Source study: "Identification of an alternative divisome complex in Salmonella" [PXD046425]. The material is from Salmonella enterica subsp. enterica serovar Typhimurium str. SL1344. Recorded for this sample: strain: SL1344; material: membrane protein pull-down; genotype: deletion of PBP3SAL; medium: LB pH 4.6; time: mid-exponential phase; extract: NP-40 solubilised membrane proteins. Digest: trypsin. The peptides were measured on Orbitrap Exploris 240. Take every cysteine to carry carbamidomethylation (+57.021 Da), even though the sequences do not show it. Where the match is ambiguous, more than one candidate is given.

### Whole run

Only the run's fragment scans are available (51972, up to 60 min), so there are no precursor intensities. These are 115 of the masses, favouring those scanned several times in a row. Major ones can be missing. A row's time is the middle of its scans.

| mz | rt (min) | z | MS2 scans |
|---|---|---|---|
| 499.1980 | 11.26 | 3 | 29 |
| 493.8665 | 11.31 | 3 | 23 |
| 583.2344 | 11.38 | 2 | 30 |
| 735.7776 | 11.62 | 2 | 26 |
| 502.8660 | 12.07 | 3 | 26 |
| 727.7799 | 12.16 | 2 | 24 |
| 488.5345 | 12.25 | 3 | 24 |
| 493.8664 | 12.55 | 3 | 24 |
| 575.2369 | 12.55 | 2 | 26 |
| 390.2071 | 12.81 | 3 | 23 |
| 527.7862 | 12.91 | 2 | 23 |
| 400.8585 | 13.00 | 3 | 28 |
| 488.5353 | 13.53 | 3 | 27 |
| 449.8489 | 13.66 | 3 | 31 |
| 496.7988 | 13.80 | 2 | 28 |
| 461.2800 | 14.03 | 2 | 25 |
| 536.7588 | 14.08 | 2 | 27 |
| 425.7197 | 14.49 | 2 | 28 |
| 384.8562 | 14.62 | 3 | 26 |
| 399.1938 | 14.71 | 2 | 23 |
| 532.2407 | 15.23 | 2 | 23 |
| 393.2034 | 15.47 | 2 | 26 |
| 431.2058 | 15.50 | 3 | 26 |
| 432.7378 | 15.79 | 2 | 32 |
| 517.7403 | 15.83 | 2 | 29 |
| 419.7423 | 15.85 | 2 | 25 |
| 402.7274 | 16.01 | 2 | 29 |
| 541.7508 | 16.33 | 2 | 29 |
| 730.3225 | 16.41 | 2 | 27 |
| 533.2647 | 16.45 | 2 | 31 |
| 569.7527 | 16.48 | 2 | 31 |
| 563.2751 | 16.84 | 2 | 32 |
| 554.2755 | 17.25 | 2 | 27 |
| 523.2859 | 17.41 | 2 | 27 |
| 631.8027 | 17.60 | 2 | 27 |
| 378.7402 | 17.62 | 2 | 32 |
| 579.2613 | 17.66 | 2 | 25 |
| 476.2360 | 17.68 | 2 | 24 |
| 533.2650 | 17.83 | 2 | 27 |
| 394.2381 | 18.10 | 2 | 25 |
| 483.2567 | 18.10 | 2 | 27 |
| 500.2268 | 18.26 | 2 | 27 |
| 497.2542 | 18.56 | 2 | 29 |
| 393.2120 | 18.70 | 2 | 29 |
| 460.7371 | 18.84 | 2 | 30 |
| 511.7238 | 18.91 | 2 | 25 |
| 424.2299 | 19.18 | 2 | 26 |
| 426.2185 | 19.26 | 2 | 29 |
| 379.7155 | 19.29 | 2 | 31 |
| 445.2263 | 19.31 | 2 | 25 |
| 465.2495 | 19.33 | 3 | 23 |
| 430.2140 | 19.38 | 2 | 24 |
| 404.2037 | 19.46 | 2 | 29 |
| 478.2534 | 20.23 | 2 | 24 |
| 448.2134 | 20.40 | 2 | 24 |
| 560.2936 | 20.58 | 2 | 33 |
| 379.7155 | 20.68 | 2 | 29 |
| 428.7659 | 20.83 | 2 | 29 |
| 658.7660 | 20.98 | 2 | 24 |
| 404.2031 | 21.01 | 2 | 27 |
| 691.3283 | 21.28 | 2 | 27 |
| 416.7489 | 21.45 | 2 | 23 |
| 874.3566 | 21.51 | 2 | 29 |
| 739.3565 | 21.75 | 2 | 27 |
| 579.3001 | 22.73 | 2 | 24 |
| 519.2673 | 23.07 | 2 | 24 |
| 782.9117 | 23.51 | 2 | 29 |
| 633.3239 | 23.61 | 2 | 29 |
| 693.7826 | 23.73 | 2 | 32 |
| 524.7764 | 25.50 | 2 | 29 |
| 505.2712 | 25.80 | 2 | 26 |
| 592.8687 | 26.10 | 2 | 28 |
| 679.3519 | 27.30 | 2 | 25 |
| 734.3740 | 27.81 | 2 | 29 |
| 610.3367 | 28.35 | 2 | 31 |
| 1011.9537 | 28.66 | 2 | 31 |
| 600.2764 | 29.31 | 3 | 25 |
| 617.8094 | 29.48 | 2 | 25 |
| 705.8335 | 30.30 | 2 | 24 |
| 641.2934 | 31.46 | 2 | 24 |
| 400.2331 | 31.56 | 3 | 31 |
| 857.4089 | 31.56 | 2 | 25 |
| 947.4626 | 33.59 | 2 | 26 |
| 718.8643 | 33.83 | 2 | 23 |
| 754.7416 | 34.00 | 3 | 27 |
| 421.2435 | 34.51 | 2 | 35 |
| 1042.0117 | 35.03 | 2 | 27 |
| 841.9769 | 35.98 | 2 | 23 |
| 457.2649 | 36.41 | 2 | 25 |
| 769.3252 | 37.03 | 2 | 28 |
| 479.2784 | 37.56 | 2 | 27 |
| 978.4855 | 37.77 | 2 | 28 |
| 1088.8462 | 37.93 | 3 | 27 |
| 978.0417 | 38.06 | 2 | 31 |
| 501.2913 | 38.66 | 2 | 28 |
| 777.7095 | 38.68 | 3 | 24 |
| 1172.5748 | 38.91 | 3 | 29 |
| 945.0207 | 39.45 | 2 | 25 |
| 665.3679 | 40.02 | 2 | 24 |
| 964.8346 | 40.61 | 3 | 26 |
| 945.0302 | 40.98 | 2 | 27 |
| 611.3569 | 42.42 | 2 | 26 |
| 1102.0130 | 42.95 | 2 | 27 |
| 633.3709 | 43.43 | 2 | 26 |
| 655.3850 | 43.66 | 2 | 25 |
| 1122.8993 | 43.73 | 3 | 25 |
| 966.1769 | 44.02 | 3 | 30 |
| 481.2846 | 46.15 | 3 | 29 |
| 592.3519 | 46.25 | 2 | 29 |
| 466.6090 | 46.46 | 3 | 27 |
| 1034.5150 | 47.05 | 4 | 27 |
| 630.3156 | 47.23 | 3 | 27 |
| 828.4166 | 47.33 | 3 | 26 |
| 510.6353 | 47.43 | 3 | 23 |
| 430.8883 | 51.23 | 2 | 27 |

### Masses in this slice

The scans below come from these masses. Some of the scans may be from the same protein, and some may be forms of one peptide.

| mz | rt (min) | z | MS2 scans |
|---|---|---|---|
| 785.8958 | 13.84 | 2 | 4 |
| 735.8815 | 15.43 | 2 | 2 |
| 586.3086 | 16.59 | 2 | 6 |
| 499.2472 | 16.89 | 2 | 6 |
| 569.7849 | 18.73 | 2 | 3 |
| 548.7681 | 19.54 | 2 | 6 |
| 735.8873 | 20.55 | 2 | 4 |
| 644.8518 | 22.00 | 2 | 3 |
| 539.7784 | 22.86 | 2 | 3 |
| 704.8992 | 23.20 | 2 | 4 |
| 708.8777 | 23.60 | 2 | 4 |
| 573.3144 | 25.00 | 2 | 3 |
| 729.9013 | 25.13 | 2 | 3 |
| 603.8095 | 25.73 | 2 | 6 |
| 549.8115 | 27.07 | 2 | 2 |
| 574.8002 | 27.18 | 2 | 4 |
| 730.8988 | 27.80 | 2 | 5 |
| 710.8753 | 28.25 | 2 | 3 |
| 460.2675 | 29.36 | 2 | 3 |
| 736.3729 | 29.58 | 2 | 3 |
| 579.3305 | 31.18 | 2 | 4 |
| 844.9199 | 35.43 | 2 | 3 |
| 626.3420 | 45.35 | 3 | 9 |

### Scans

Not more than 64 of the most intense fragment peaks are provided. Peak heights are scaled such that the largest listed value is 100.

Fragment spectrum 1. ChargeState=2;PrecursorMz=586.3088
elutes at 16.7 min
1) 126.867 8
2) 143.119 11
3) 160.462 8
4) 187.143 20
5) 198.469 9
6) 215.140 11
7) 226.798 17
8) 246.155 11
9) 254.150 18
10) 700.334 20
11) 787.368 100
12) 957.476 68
Match: ITGISNPNEAR - 90%
Labelled peaks:
a2	187.143
b2	215.140
y2	246.155
b3-H2O	254.150
y6	700.334
y7	787.368
y9	957.476

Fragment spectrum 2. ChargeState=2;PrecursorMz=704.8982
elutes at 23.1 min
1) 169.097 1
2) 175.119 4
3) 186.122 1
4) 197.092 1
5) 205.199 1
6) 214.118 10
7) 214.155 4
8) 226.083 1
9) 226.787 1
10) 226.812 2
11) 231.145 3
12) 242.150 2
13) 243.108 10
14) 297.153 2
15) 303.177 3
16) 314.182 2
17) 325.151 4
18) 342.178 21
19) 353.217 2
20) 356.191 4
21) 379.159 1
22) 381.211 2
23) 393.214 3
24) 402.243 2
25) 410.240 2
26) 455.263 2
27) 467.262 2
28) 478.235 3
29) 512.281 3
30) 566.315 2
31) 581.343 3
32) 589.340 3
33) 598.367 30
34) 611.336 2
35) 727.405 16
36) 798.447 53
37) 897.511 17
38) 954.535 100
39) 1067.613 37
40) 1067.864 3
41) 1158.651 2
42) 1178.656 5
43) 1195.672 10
Match: VNQLGVAEPVVQR - 99%
Labelled peaks:
y1	175.119
a2	186.122
b2-NH3	197.092
b2	214.118
QL-CO internal	214.155
QL internal	242.150
NQ internal	243.108
y2	303.177
a3	314.182
b3-NH3	325.151
b3	342.178
NQL internal	356.191
y3	402.243
b4	455.263
b5	512.281
y5-NH3	581.343
y11-H2O²⁺	589.340
y5	598.367
y6	727.405
y7	798.447
y8	897.511
y9	954.535
y10	1067.613
y11-NH3	1178.656
y11	1195.672

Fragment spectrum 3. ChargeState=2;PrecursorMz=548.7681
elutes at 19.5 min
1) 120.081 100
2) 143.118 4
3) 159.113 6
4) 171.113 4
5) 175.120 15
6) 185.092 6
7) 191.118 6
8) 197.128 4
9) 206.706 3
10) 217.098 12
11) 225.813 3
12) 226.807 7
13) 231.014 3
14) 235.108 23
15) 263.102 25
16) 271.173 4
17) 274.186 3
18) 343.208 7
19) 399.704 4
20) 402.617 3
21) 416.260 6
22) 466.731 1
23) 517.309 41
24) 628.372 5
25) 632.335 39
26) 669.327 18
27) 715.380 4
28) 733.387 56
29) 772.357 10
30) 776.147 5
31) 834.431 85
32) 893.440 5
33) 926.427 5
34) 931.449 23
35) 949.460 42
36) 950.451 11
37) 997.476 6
Match: FDTTDTQLR - 99%
Labelled peaks:
Imm-F	120.081
y1	175.120
a2	235.108
b2	263.102
y2-NH3	271.173
y3	416.260
y4	517.309
y5	632.335
y6-H2O	715.380
y6	733.387
y7	834.431
y8-H2O	931.449
y8	949.460

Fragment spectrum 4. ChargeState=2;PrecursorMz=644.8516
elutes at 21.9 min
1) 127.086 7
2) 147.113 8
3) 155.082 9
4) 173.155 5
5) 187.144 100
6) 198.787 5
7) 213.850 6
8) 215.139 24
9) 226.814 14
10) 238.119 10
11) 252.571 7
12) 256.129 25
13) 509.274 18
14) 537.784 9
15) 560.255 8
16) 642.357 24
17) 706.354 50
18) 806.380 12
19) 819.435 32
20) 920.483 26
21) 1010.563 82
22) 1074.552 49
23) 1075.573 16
Match: TIGPTLGM(ox)QNIK - 98%
Labelled peaks:
GP-CO internal	127.086
y1	147.113
GP internal	155.082
a2	187.144
b2	215.139
GPT-H2O internal	238.119
GPT internal	256.129
y9²⁺	509.274
y10²⁺	537.784
y6-CH4SO	642.357
y6	706.354
y7	819.435
y8	920.483
y10-CH4SO	1010.563
y10	1074.552

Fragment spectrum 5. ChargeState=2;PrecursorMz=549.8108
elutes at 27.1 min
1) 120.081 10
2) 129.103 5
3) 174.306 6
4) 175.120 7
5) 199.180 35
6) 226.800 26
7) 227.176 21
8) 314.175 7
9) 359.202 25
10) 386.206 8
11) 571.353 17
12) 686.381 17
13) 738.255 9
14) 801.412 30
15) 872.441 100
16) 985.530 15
Match: LLADDLVPSR - 99%
Labelled peaks:
y1	175.120
a2	199.180
b2	227.176
y3	359.202
y5	571.353
y6	686.381
y7	801.412
y8	872.441
y9	985.530

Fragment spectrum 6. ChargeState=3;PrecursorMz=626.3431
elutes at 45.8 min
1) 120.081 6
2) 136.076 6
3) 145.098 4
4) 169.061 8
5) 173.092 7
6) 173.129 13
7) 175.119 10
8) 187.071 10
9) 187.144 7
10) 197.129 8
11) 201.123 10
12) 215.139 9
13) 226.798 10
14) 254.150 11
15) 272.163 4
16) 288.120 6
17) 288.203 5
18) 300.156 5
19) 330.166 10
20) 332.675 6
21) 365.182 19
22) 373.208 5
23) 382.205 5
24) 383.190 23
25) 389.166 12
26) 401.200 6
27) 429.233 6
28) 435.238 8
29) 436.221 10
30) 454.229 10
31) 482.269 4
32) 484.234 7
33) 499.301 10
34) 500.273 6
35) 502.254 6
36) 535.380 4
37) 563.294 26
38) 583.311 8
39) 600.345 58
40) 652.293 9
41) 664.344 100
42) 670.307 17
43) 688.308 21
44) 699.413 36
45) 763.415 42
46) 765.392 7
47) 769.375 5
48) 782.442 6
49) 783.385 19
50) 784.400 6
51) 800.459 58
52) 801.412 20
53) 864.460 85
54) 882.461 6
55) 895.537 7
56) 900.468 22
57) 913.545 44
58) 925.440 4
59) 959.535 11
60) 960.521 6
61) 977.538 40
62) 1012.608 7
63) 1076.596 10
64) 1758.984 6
Match: EGITATDLVLTVTQM(ox)LR - 99%
Labelled peaks:
TA-CO internal	145.098
b2-H2O	169.061
TA internal	173.092
TV-CO internal	173.129
y1	175.119
b2	187.071
IT-CO internal	187.144
IT-H2O internal	197.129
TV internal	201.123
IT internal	215.139
a3	272.163
ATD internal	288.120
y2	288.203
b3	300.156
TDL internal	330.166
y5²⁺	332.675
y6-H2O²⁺	373.208
y6²⁺	382.205
b4-H2O	383.190
TATD internal	389.166
b4	401.200
TDLV internal	429.233
y3	435.238
b5-H2O	454.229
y4-CH4SO	499.301
y4	563.294
y5-CH4SO	600.345
y5	664.344
b7-H2O	670.307
b7	688.308
y6-CH4SO	699.413
y6	763.415
b8-H2O	783.385
y7-CH4SO	800.459
b8	801.412
y7	864.460
b9-H2O	882.461
b9	900.468
y8-CH4SO	913.545
y8-H2O	959.535
y8-NH3	960.521
y8	977.538
y9-CH4SO	1012.608
y9	1076.596

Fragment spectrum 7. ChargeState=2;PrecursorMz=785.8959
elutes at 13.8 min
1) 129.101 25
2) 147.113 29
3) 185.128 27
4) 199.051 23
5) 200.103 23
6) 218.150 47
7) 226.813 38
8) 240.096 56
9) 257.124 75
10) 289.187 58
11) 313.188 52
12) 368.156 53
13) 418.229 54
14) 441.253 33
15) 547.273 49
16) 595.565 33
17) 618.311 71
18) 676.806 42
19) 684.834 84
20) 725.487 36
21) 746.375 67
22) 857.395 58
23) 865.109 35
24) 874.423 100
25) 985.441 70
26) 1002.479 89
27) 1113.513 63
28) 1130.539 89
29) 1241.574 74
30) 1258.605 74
Match: LAQQQQQQAEEAAK - 99%
Labelled peaks:
y1-H2O	129.101
y1	147.113
b2	185.128
AQ internal	200.103
y2	218.150
QQ internal	257.124
y3	289.187
b3	313.188
y4	418.229
b4	441.253
y5	547.273
y6	618.311
y12-H2O²⁺	684.834
y7	746.375
y8-NH3	857.395
y8	874.423
y9	1002.479
y10-NH3	1113.513
y10	1130.539
y11-NH3	1241.574
y11	1258.605

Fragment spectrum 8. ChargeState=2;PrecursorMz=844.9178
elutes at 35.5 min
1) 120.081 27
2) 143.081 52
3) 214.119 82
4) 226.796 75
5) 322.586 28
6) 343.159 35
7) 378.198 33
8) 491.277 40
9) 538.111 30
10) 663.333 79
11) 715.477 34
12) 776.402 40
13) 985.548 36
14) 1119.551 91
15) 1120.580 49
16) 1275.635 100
Match: AAAAEGVDDLLGDLSSGK - 90%
Labelled peaks:
b2	143.081
b3	214.119
AAAE internal	343.159
y4	378.198
y5	491.277
y7	663.333
y8	776.402
y11	1119.551
y13	1275.635

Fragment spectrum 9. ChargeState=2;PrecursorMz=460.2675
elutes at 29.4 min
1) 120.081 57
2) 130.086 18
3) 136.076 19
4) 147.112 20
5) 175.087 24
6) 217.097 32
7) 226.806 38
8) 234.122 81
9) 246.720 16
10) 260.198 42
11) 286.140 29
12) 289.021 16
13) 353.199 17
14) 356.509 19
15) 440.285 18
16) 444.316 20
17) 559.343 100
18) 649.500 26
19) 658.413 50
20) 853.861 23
Match: NFVDAIIK - 95%
Labelled peaks:
Imm-F	120.081
y1-NH3	130.086
y1	147.112
a2	234.122
y2	260.198
VDA internal	286.140
y4	444.316
y5	559.343
y6	658.413

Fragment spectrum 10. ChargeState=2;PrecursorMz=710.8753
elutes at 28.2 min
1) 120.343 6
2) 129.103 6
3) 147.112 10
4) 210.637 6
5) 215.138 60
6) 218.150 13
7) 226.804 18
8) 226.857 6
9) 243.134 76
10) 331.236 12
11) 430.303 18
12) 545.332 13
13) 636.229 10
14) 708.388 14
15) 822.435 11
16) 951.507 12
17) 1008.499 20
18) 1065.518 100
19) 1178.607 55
Match: IELGGENYDVIAK - 90%
Labelled peaks:
y1-H2O	129.103
y1	147.112
a2	215.138
y2	218.150
b2	243.134
y3	331.236
y4	430.303
y5	545.332
y6	708.388
y7	822.435
y9	1008.499
y10	1065.518
y11	1178.607

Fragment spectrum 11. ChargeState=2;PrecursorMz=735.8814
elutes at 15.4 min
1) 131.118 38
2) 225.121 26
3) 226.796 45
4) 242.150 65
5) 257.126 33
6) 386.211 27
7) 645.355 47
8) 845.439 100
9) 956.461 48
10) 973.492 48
Match: LQQQQAEELQQK - 90%
Labelled peaks:
b2-NH3	225.121
b2	242.150
QQ internal	257.126
y3-NH3	386.211
y5	645.355
y7	845.439
y8-NH3	956.461
y8	973.492

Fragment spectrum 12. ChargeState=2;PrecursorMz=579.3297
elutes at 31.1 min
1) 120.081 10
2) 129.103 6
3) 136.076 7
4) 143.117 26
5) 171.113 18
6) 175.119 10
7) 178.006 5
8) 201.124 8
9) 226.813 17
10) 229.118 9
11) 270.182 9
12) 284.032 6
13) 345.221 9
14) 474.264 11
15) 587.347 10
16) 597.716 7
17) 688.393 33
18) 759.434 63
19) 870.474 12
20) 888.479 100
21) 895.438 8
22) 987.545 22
Match: GLVEATLEAVR - 99%
Labelled peaks:
a2	143.117
b2	171.113
y1	175.119
VE-CO internal	201.124
VE internal	229.118
b3	270.182
y3	345.221
y4	474.264
y5	587.347
y6	688.393
y7	759.434
y8-H2O	870.474
y8	888.479
y9	987.545

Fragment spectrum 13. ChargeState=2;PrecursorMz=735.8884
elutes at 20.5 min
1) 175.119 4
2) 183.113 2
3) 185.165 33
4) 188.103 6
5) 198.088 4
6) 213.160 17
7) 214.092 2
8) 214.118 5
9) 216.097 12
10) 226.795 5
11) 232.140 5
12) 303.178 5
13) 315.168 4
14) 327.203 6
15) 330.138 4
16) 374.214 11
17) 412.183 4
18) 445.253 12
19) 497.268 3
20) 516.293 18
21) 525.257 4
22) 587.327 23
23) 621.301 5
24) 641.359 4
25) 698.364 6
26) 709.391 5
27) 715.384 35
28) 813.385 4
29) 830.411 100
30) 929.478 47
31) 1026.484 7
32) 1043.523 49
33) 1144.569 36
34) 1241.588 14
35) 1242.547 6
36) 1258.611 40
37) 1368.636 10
Match: LVNTNVDQAAAAAGR - 99%
Labelled peaks:
y1	175.119
a2	185.165
NT-CO internal	188.103
NT-H2O internal	198.088
b2	213.160
VN internal	214.118
NT internal	216.097
y2	232.140
y3	303.178
VNT internal	315.168
b3	327.203
NTN internal	330.138
y4	374.214
y5	445.253
y6	516.293
y7	587.327
y13-NH3²⁺	621.301
b6	641.359
y8-NH3	698.364
y8	715.384
y9-NH3	813.385
y9	830.411
y10	929.478
y11	1043.523
y12	1144.569
y13-NH3	1241.588
y13	1258.611

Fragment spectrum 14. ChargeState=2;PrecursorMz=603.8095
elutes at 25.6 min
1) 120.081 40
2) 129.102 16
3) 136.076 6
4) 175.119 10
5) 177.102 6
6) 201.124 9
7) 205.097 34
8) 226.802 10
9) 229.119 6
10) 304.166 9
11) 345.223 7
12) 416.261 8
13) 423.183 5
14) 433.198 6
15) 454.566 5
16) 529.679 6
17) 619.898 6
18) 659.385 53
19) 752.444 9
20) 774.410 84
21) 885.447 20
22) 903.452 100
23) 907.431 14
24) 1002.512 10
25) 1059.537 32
Match: FGVEDGSVAGLR - 99%
Labelled peaks:
Imm-F	120.081
y1	175.119
a2	177.102
VE-CO internal	201.124
b2	205.097
VE internal	229.119
b3	304.166
y3	345.223
y4	416.261
y7	659.385
y8	774.410
y9-H2O	885.447
y9	903.452
y10	1002.512
y11	1059.537

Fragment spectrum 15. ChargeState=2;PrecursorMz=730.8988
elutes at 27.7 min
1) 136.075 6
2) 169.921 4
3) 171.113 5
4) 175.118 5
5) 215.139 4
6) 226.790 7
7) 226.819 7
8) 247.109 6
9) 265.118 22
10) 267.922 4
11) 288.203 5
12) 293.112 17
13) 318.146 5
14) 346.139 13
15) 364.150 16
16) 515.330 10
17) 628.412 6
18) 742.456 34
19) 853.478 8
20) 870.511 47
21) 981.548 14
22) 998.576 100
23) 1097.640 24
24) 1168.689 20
Match: EYAVQQNINILR - 99%
Labelled peaks:
Imm-Y	136.075
AV internal	171.113
y1	175.118
a2	265.118
y2	288.203
b2	293.112
b3-H2O	346.139
b3	364.150
y4	515.330
y5	628.412
y6	742.456
y7-NH3	853.478
y7	870.511
y8-NH3	981.548
y8	998.576
y9	1097.640
y10	1168.689

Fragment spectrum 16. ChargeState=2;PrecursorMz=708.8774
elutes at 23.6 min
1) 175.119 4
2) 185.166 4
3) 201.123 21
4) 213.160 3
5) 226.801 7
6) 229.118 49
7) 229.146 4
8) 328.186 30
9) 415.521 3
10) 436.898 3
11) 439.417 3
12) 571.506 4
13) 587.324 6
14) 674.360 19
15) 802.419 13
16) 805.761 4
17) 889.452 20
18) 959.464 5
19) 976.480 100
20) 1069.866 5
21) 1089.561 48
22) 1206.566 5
Match: DLVISSQSGNQLR - 99%
Labelled peaks:
y1	175.119
LV-CO internal	185.166
a2	201.123
LV internal	213.160
b2	229.118
b3	328.186
y5	587.324
y6	674.360
y7	802.419
y8	889.452
y9-NH3	959.464
y9	976.480
y10	1089.561

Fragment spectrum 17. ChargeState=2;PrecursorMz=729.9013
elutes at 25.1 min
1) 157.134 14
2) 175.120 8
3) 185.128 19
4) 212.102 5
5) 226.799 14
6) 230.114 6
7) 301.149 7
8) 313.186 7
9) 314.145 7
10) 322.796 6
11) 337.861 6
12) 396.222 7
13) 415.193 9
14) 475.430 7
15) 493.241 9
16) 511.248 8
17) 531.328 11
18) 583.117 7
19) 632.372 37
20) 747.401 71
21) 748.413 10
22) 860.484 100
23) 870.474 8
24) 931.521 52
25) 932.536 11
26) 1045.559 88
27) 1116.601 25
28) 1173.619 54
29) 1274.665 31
Match: LATGANALDTATAIR - 99%
Labelled peaks:
a2	157.134
y1	175.120
b2	185.128
ATG-H2O internal	212.102
ATG internal	230.114
ATGA internal	301.149
GANA internal	314.145
b5-H2O	396.222
b6-NH3	511.248
y5	531.328
y6	632.372
y7	747.401
y8	860.484
y9	931.521
y10	1045.559
y11	1116.601
y12	1173.619
y13	1274.665

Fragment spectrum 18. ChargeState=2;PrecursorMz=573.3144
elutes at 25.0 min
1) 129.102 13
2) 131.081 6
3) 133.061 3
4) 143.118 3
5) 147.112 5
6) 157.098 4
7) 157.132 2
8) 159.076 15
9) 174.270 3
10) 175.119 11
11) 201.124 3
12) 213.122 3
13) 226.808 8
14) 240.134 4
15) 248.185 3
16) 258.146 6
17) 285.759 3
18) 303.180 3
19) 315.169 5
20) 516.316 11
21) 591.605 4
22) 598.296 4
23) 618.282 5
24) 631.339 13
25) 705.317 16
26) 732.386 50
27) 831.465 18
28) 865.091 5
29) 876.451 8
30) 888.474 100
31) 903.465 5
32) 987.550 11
Match: TGVGVTDVLER - 99%
Labelled peaks:
GV-CO internal	129.102
a2	131.081
GV internal	157.098
b2	159.076
y1	175.119
VT internal	201.124
b3-H2O	240.134
b3	258.146
b4	315.169
y4	516.316
y5	631.339
y6	732.386
y7	831.465
y8	888.474
y9	987.550

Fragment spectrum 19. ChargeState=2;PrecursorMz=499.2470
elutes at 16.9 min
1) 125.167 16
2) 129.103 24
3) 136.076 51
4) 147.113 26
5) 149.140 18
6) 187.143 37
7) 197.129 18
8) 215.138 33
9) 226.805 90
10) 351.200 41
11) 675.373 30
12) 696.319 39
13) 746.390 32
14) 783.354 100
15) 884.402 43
Match: LTSTDEFGK - 99%
Labelled peaks:
y1-H2O	129.103
y1	147.113
a2	187.143
b2-H2O	197.129
b2	215.138
y3	351.200
y6	696.319
y7	783.354
y8	884.402

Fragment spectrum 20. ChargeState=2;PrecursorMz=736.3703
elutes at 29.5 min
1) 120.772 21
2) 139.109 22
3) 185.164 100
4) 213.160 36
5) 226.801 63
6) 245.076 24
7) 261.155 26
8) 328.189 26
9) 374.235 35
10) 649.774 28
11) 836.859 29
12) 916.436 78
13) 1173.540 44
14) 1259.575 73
Match: VLDEVTDYYLNK - 90%
Labelled peaks:
a2	185.164
b2	213.160
DE internal	245.076
y2	261.155
b3	328.189
y3	374.235
y7	916.436
y10	1259.575

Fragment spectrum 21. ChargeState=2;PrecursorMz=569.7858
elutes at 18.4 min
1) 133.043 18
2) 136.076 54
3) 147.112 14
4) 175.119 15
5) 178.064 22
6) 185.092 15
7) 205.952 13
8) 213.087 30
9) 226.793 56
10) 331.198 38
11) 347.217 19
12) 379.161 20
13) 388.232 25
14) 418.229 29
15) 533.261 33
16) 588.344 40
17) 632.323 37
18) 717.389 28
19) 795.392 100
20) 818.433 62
Match: ETIYVDSPSK - 99%
Labelled peaks:
Imm-Y	136.076
y1	147.112
SP internal	185.092
b2-H2O	213.087
y3	331.198
y4	418.229
y5	533.261
y6	632.323
y7	795.392
Apparently also in the isolation window: CCTESLVNR, charge 2, m/z 569.75; its peaks: y1 175.119, y3 388.232, y5 588.344, y6 717.389, y7 818.433

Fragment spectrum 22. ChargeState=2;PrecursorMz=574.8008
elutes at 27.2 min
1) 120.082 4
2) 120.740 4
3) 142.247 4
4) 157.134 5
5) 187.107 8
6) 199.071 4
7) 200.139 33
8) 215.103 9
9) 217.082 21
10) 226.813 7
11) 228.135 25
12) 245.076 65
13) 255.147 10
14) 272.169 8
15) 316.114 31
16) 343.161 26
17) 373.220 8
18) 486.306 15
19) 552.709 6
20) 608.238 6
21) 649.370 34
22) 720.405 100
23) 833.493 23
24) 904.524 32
Match: DEAIAYLTPR - 99%
Labelled peaks:
a2	217.082
b2	245.076
y2-NH3	255.147
y2	272.169
b3	316.114
y3	373.220
y4	486.306
y5	649.370
y6	720.405
y7	833.493
y8	904.524

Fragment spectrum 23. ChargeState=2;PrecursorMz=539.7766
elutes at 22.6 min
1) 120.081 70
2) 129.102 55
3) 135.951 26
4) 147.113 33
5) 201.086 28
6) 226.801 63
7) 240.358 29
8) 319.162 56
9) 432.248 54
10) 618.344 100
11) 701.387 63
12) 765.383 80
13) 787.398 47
Match: EALM(ox)SVLGDK - 99%
Labelled peaks:
y1-H2O	129.102
y1	147.113
b2	201.086
y3	319.162
y4	432.248
y6	618.344
y7-CH4SO	701.387
y7	765.383

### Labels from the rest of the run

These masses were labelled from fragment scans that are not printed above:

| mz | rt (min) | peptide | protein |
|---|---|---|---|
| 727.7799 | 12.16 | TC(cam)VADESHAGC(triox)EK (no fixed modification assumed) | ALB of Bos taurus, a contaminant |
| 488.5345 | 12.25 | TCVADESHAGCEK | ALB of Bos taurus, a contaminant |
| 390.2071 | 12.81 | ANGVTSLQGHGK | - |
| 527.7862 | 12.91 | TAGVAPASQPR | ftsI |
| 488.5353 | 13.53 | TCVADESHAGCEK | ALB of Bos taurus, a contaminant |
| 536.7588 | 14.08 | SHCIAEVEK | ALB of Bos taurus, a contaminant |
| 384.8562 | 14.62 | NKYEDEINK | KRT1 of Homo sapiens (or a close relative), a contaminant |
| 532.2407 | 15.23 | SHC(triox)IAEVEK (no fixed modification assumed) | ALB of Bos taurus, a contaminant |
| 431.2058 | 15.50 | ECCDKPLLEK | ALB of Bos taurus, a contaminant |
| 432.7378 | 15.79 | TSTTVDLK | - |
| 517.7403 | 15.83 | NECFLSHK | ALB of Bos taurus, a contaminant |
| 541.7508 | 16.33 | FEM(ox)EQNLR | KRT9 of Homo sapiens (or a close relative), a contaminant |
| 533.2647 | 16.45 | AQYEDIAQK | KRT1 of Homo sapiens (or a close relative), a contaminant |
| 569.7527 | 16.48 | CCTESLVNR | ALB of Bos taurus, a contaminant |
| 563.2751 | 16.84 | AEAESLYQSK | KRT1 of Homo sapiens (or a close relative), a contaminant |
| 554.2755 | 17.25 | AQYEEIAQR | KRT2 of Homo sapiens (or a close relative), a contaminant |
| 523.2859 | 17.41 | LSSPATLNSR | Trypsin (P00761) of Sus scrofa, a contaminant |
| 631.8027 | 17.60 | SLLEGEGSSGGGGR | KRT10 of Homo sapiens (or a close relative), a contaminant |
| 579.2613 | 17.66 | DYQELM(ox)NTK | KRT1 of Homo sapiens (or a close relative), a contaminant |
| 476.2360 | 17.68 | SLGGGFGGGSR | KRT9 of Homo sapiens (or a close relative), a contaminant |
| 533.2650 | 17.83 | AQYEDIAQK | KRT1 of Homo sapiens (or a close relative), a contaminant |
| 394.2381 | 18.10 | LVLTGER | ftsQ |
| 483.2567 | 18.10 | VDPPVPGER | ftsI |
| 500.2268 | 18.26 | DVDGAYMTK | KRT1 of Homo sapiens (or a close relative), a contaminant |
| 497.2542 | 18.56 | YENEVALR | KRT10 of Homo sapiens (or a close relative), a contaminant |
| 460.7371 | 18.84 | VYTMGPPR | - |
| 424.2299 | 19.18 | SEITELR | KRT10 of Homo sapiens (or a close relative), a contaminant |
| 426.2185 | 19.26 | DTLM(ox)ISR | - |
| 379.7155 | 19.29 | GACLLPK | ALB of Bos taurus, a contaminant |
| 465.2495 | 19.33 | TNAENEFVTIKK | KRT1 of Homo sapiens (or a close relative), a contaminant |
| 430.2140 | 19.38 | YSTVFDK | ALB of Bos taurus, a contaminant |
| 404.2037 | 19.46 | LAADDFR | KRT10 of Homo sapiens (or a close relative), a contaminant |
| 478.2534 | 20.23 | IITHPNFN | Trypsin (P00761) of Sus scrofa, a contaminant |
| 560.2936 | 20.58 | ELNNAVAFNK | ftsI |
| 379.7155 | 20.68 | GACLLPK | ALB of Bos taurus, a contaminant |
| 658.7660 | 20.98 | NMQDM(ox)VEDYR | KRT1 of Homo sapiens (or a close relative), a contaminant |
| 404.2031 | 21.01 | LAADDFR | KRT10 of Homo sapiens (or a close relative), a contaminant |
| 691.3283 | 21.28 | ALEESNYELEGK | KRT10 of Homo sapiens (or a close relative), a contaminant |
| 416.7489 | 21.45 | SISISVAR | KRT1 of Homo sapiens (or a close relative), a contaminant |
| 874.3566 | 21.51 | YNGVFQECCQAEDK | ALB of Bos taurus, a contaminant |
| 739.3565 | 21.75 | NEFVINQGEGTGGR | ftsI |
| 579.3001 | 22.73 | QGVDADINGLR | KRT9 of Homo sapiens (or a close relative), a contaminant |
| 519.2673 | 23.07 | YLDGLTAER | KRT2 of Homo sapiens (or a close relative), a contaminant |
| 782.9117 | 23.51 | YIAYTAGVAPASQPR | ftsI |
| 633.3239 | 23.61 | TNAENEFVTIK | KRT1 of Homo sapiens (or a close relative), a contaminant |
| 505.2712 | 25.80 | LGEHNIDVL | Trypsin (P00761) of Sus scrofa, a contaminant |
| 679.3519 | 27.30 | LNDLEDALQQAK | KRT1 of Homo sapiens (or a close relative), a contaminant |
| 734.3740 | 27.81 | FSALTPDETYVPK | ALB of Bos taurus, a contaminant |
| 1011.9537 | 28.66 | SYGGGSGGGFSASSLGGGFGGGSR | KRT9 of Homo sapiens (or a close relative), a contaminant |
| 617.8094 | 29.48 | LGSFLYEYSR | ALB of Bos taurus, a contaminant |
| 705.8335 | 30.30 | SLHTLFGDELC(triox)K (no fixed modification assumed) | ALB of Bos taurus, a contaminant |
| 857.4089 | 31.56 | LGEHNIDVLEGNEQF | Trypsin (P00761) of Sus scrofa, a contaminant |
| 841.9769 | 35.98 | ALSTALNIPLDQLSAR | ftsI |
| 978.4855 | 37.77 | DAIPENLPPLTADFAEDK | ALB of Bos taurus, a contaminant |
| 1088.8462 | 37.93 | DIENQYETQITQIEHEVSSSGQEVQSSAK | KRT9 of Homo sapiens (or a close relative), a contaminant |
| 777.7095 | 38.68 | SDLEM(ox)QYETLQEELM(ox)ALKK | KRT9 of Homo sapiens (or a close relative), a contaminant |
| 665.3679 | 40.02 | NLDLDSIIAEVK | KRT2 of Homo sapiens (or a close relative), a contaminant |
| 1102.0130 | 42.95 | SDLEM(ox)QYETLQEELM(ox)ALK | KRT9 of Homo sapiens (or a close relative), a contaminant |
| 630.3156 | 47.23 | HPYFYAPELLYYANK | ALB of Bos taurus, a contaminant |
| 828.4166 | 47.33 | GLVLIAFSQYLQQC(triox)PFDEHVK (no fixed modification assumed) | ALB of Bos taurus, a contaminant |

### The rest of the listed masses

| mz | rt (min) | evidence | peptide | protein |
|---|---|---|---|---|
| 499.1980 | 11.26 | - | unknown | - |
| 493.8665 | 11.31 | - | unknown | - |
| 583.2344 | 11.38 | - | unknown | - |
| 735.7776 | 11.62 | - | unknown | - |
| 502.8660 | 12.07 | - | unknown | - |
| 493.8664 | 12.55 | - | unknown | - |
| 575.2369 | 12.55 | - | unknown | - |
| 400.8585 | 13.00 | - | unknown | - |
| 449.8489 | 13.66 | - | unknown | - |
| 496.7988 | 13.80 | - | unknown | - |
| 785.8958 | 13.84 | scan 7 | LAQQQQQQAEEAAK | tolA |
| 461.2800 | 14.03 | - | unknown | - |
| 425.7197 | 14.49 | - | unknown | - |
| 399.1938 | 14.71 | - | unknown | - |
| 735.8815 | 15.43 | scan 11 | LQQQQAEELQQK | tolA |
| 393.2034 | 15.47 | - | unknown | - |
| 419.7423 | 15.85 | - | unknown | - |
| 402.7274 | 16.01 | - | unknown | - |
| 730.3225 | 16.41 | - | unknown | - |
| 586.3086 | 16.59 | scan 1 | ITGISNPNEAR | secD |
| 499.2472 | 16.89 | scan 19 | LTSTDEFGK | Efflux pump membrane transporter (A0A718ZM42) |
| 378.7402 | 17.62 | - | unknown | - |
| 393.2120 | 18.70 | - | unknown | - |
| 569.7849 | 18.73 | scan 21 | ETIYVDSPSK | lepA |
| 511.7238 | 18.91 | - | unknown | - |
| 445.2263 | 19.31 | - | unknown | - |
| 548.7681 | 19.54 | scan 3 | FDTTDTQLR | secD |
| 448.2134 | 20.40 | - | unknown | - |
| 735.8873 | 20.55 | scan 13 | LVNTNVDQAAAAAGR | secD |
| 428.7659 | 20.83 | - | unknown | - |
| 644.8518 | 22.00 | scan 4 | TIGPTLGM(ox)QNIK | secD |
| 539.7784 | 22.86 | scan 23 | EALM(ox)SVLGDK | secD |
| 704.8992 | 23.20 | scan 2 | VNQLGVAEPVVQR | secD |
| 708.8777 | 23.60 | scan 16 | DLVISSQSGNQLR | secD |
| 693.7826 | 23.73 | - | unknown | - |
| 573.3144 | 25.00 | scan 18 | TGVGVTDVLER | lepA |
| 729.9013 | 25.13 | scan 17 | LATGANALDTATAIR | Efflux pump membrane transporter (A0A718ZM42) |
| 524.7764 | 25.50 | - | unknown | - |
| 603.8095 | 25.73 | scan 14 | FGVEDGSVAGLR | tig |
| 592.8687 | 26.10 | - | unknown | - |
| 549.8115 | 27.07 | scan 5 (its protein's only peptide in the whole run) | LLADDLVPSR | osmY (rests on one peptide) |
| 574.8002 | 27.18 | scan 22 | DEAIAYLTPR | secD |
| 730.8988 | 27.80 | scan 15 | EYAVQQNINILR | secD |
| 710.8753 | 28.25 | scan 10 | IELGGENYDVIAK | Efflux pump membrane transporter (A0A718ZM42) |
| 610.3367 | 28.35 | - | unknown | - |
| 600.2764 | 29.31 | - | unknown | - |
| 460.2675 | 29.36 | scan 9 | NFVDAIIK | tig |
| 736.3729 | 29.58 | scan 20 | VLDEVTDYYLNK | Efflux pump membrane transporter (A0A718ZM42) |
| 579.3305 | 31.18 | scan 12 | GLVEATLEAVR | Efflux pump membrane transporter (A0A718ZM42) |
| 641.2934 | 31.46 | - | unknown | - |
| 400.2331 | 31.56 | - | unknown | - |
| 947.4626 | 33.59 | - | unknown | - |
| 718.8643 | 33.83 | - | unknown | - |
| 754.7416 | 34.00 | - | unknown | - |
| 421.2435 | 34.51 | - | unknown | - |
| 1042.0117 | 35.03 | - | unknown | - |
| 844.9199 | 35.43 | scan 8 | AAAAEGVDDLLGDLSSGK | tolA |
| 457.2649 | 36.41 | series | likely a PEG-type polymer or detergent, one of a series with steps of C2H4O | - |
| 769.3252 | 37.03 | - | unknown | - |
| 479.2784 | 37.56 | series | likely a PEG-type polymer or detergent, one of a series with steps of C2H4O | - |
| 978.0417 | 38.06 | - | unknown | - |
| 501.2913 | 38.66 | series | likely a PEG-type polymer or detergent, one of a series with steps of C2H4O | - |
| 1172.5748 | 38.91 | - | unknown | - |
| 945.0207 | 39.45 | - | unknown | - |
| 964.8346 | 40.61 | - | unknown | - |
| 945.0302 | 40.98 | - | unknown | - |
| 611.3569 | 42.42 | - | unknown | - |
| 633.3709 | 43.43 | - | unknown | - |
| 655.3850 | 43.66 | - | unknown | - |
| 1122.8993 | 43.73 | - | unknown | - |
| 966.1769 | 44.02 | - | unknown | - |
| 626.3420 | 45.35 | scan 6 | EGITATDLVLTVTQM(ox)LR | - |
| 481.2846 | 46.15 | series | likely a PEG-type polymer or detergent, one of a series with steps of C2H4O | - |
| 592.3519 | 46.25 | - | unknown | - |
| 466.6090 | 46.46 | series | likely a PEG-type polymer or detergent, one of a series with steps of C2H4O | - |
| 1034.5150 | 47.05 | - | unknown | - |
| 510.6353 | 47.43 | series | likely a PEG-type polymer or detergent, one of a series with steps of C2H4O | - |
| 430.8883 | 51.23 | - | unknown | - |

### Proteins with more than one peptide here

- Scans 1, 2, 3, 4, 13, 15, 16, 22 and 23: 9 peptides of Protein translocase subunit SecD (secD, A0A0H3NDK6). These scans cover residues 78-86, 89-98, 187-196, 199-211, 224-235, 238-250, 283-297, 408-418 and 440-451 of its 615 residues.
- Scans 7, 8 and 11: 3 peptides of Cell envelope integrity protein TolA (tolA, A0A0H3NAV1). These scans cover residues 84-95, 126-139 and 273-290 of its 407 residues.
- Scans 9 and 14: 2 peptides of Trigger factor (tig, P66932). These scans cover residues 74-81 and 256-267 of its 432 residues.
- Scans 10, 12, 17, 19 and 20: 5 peptides of Efflux pump membrane transporter (G1W99_18800, A0A718ZM42). These scans cover residues 240-248, 268-280, 293-307, 590-601 and 959-969 of its 1049 residues.
- Scans 18 and 21: 2 peptides of Elongation factor 4 (lepA, P0A1W4). These scans cover residues 165-175 and 380-389 of its 599 residues.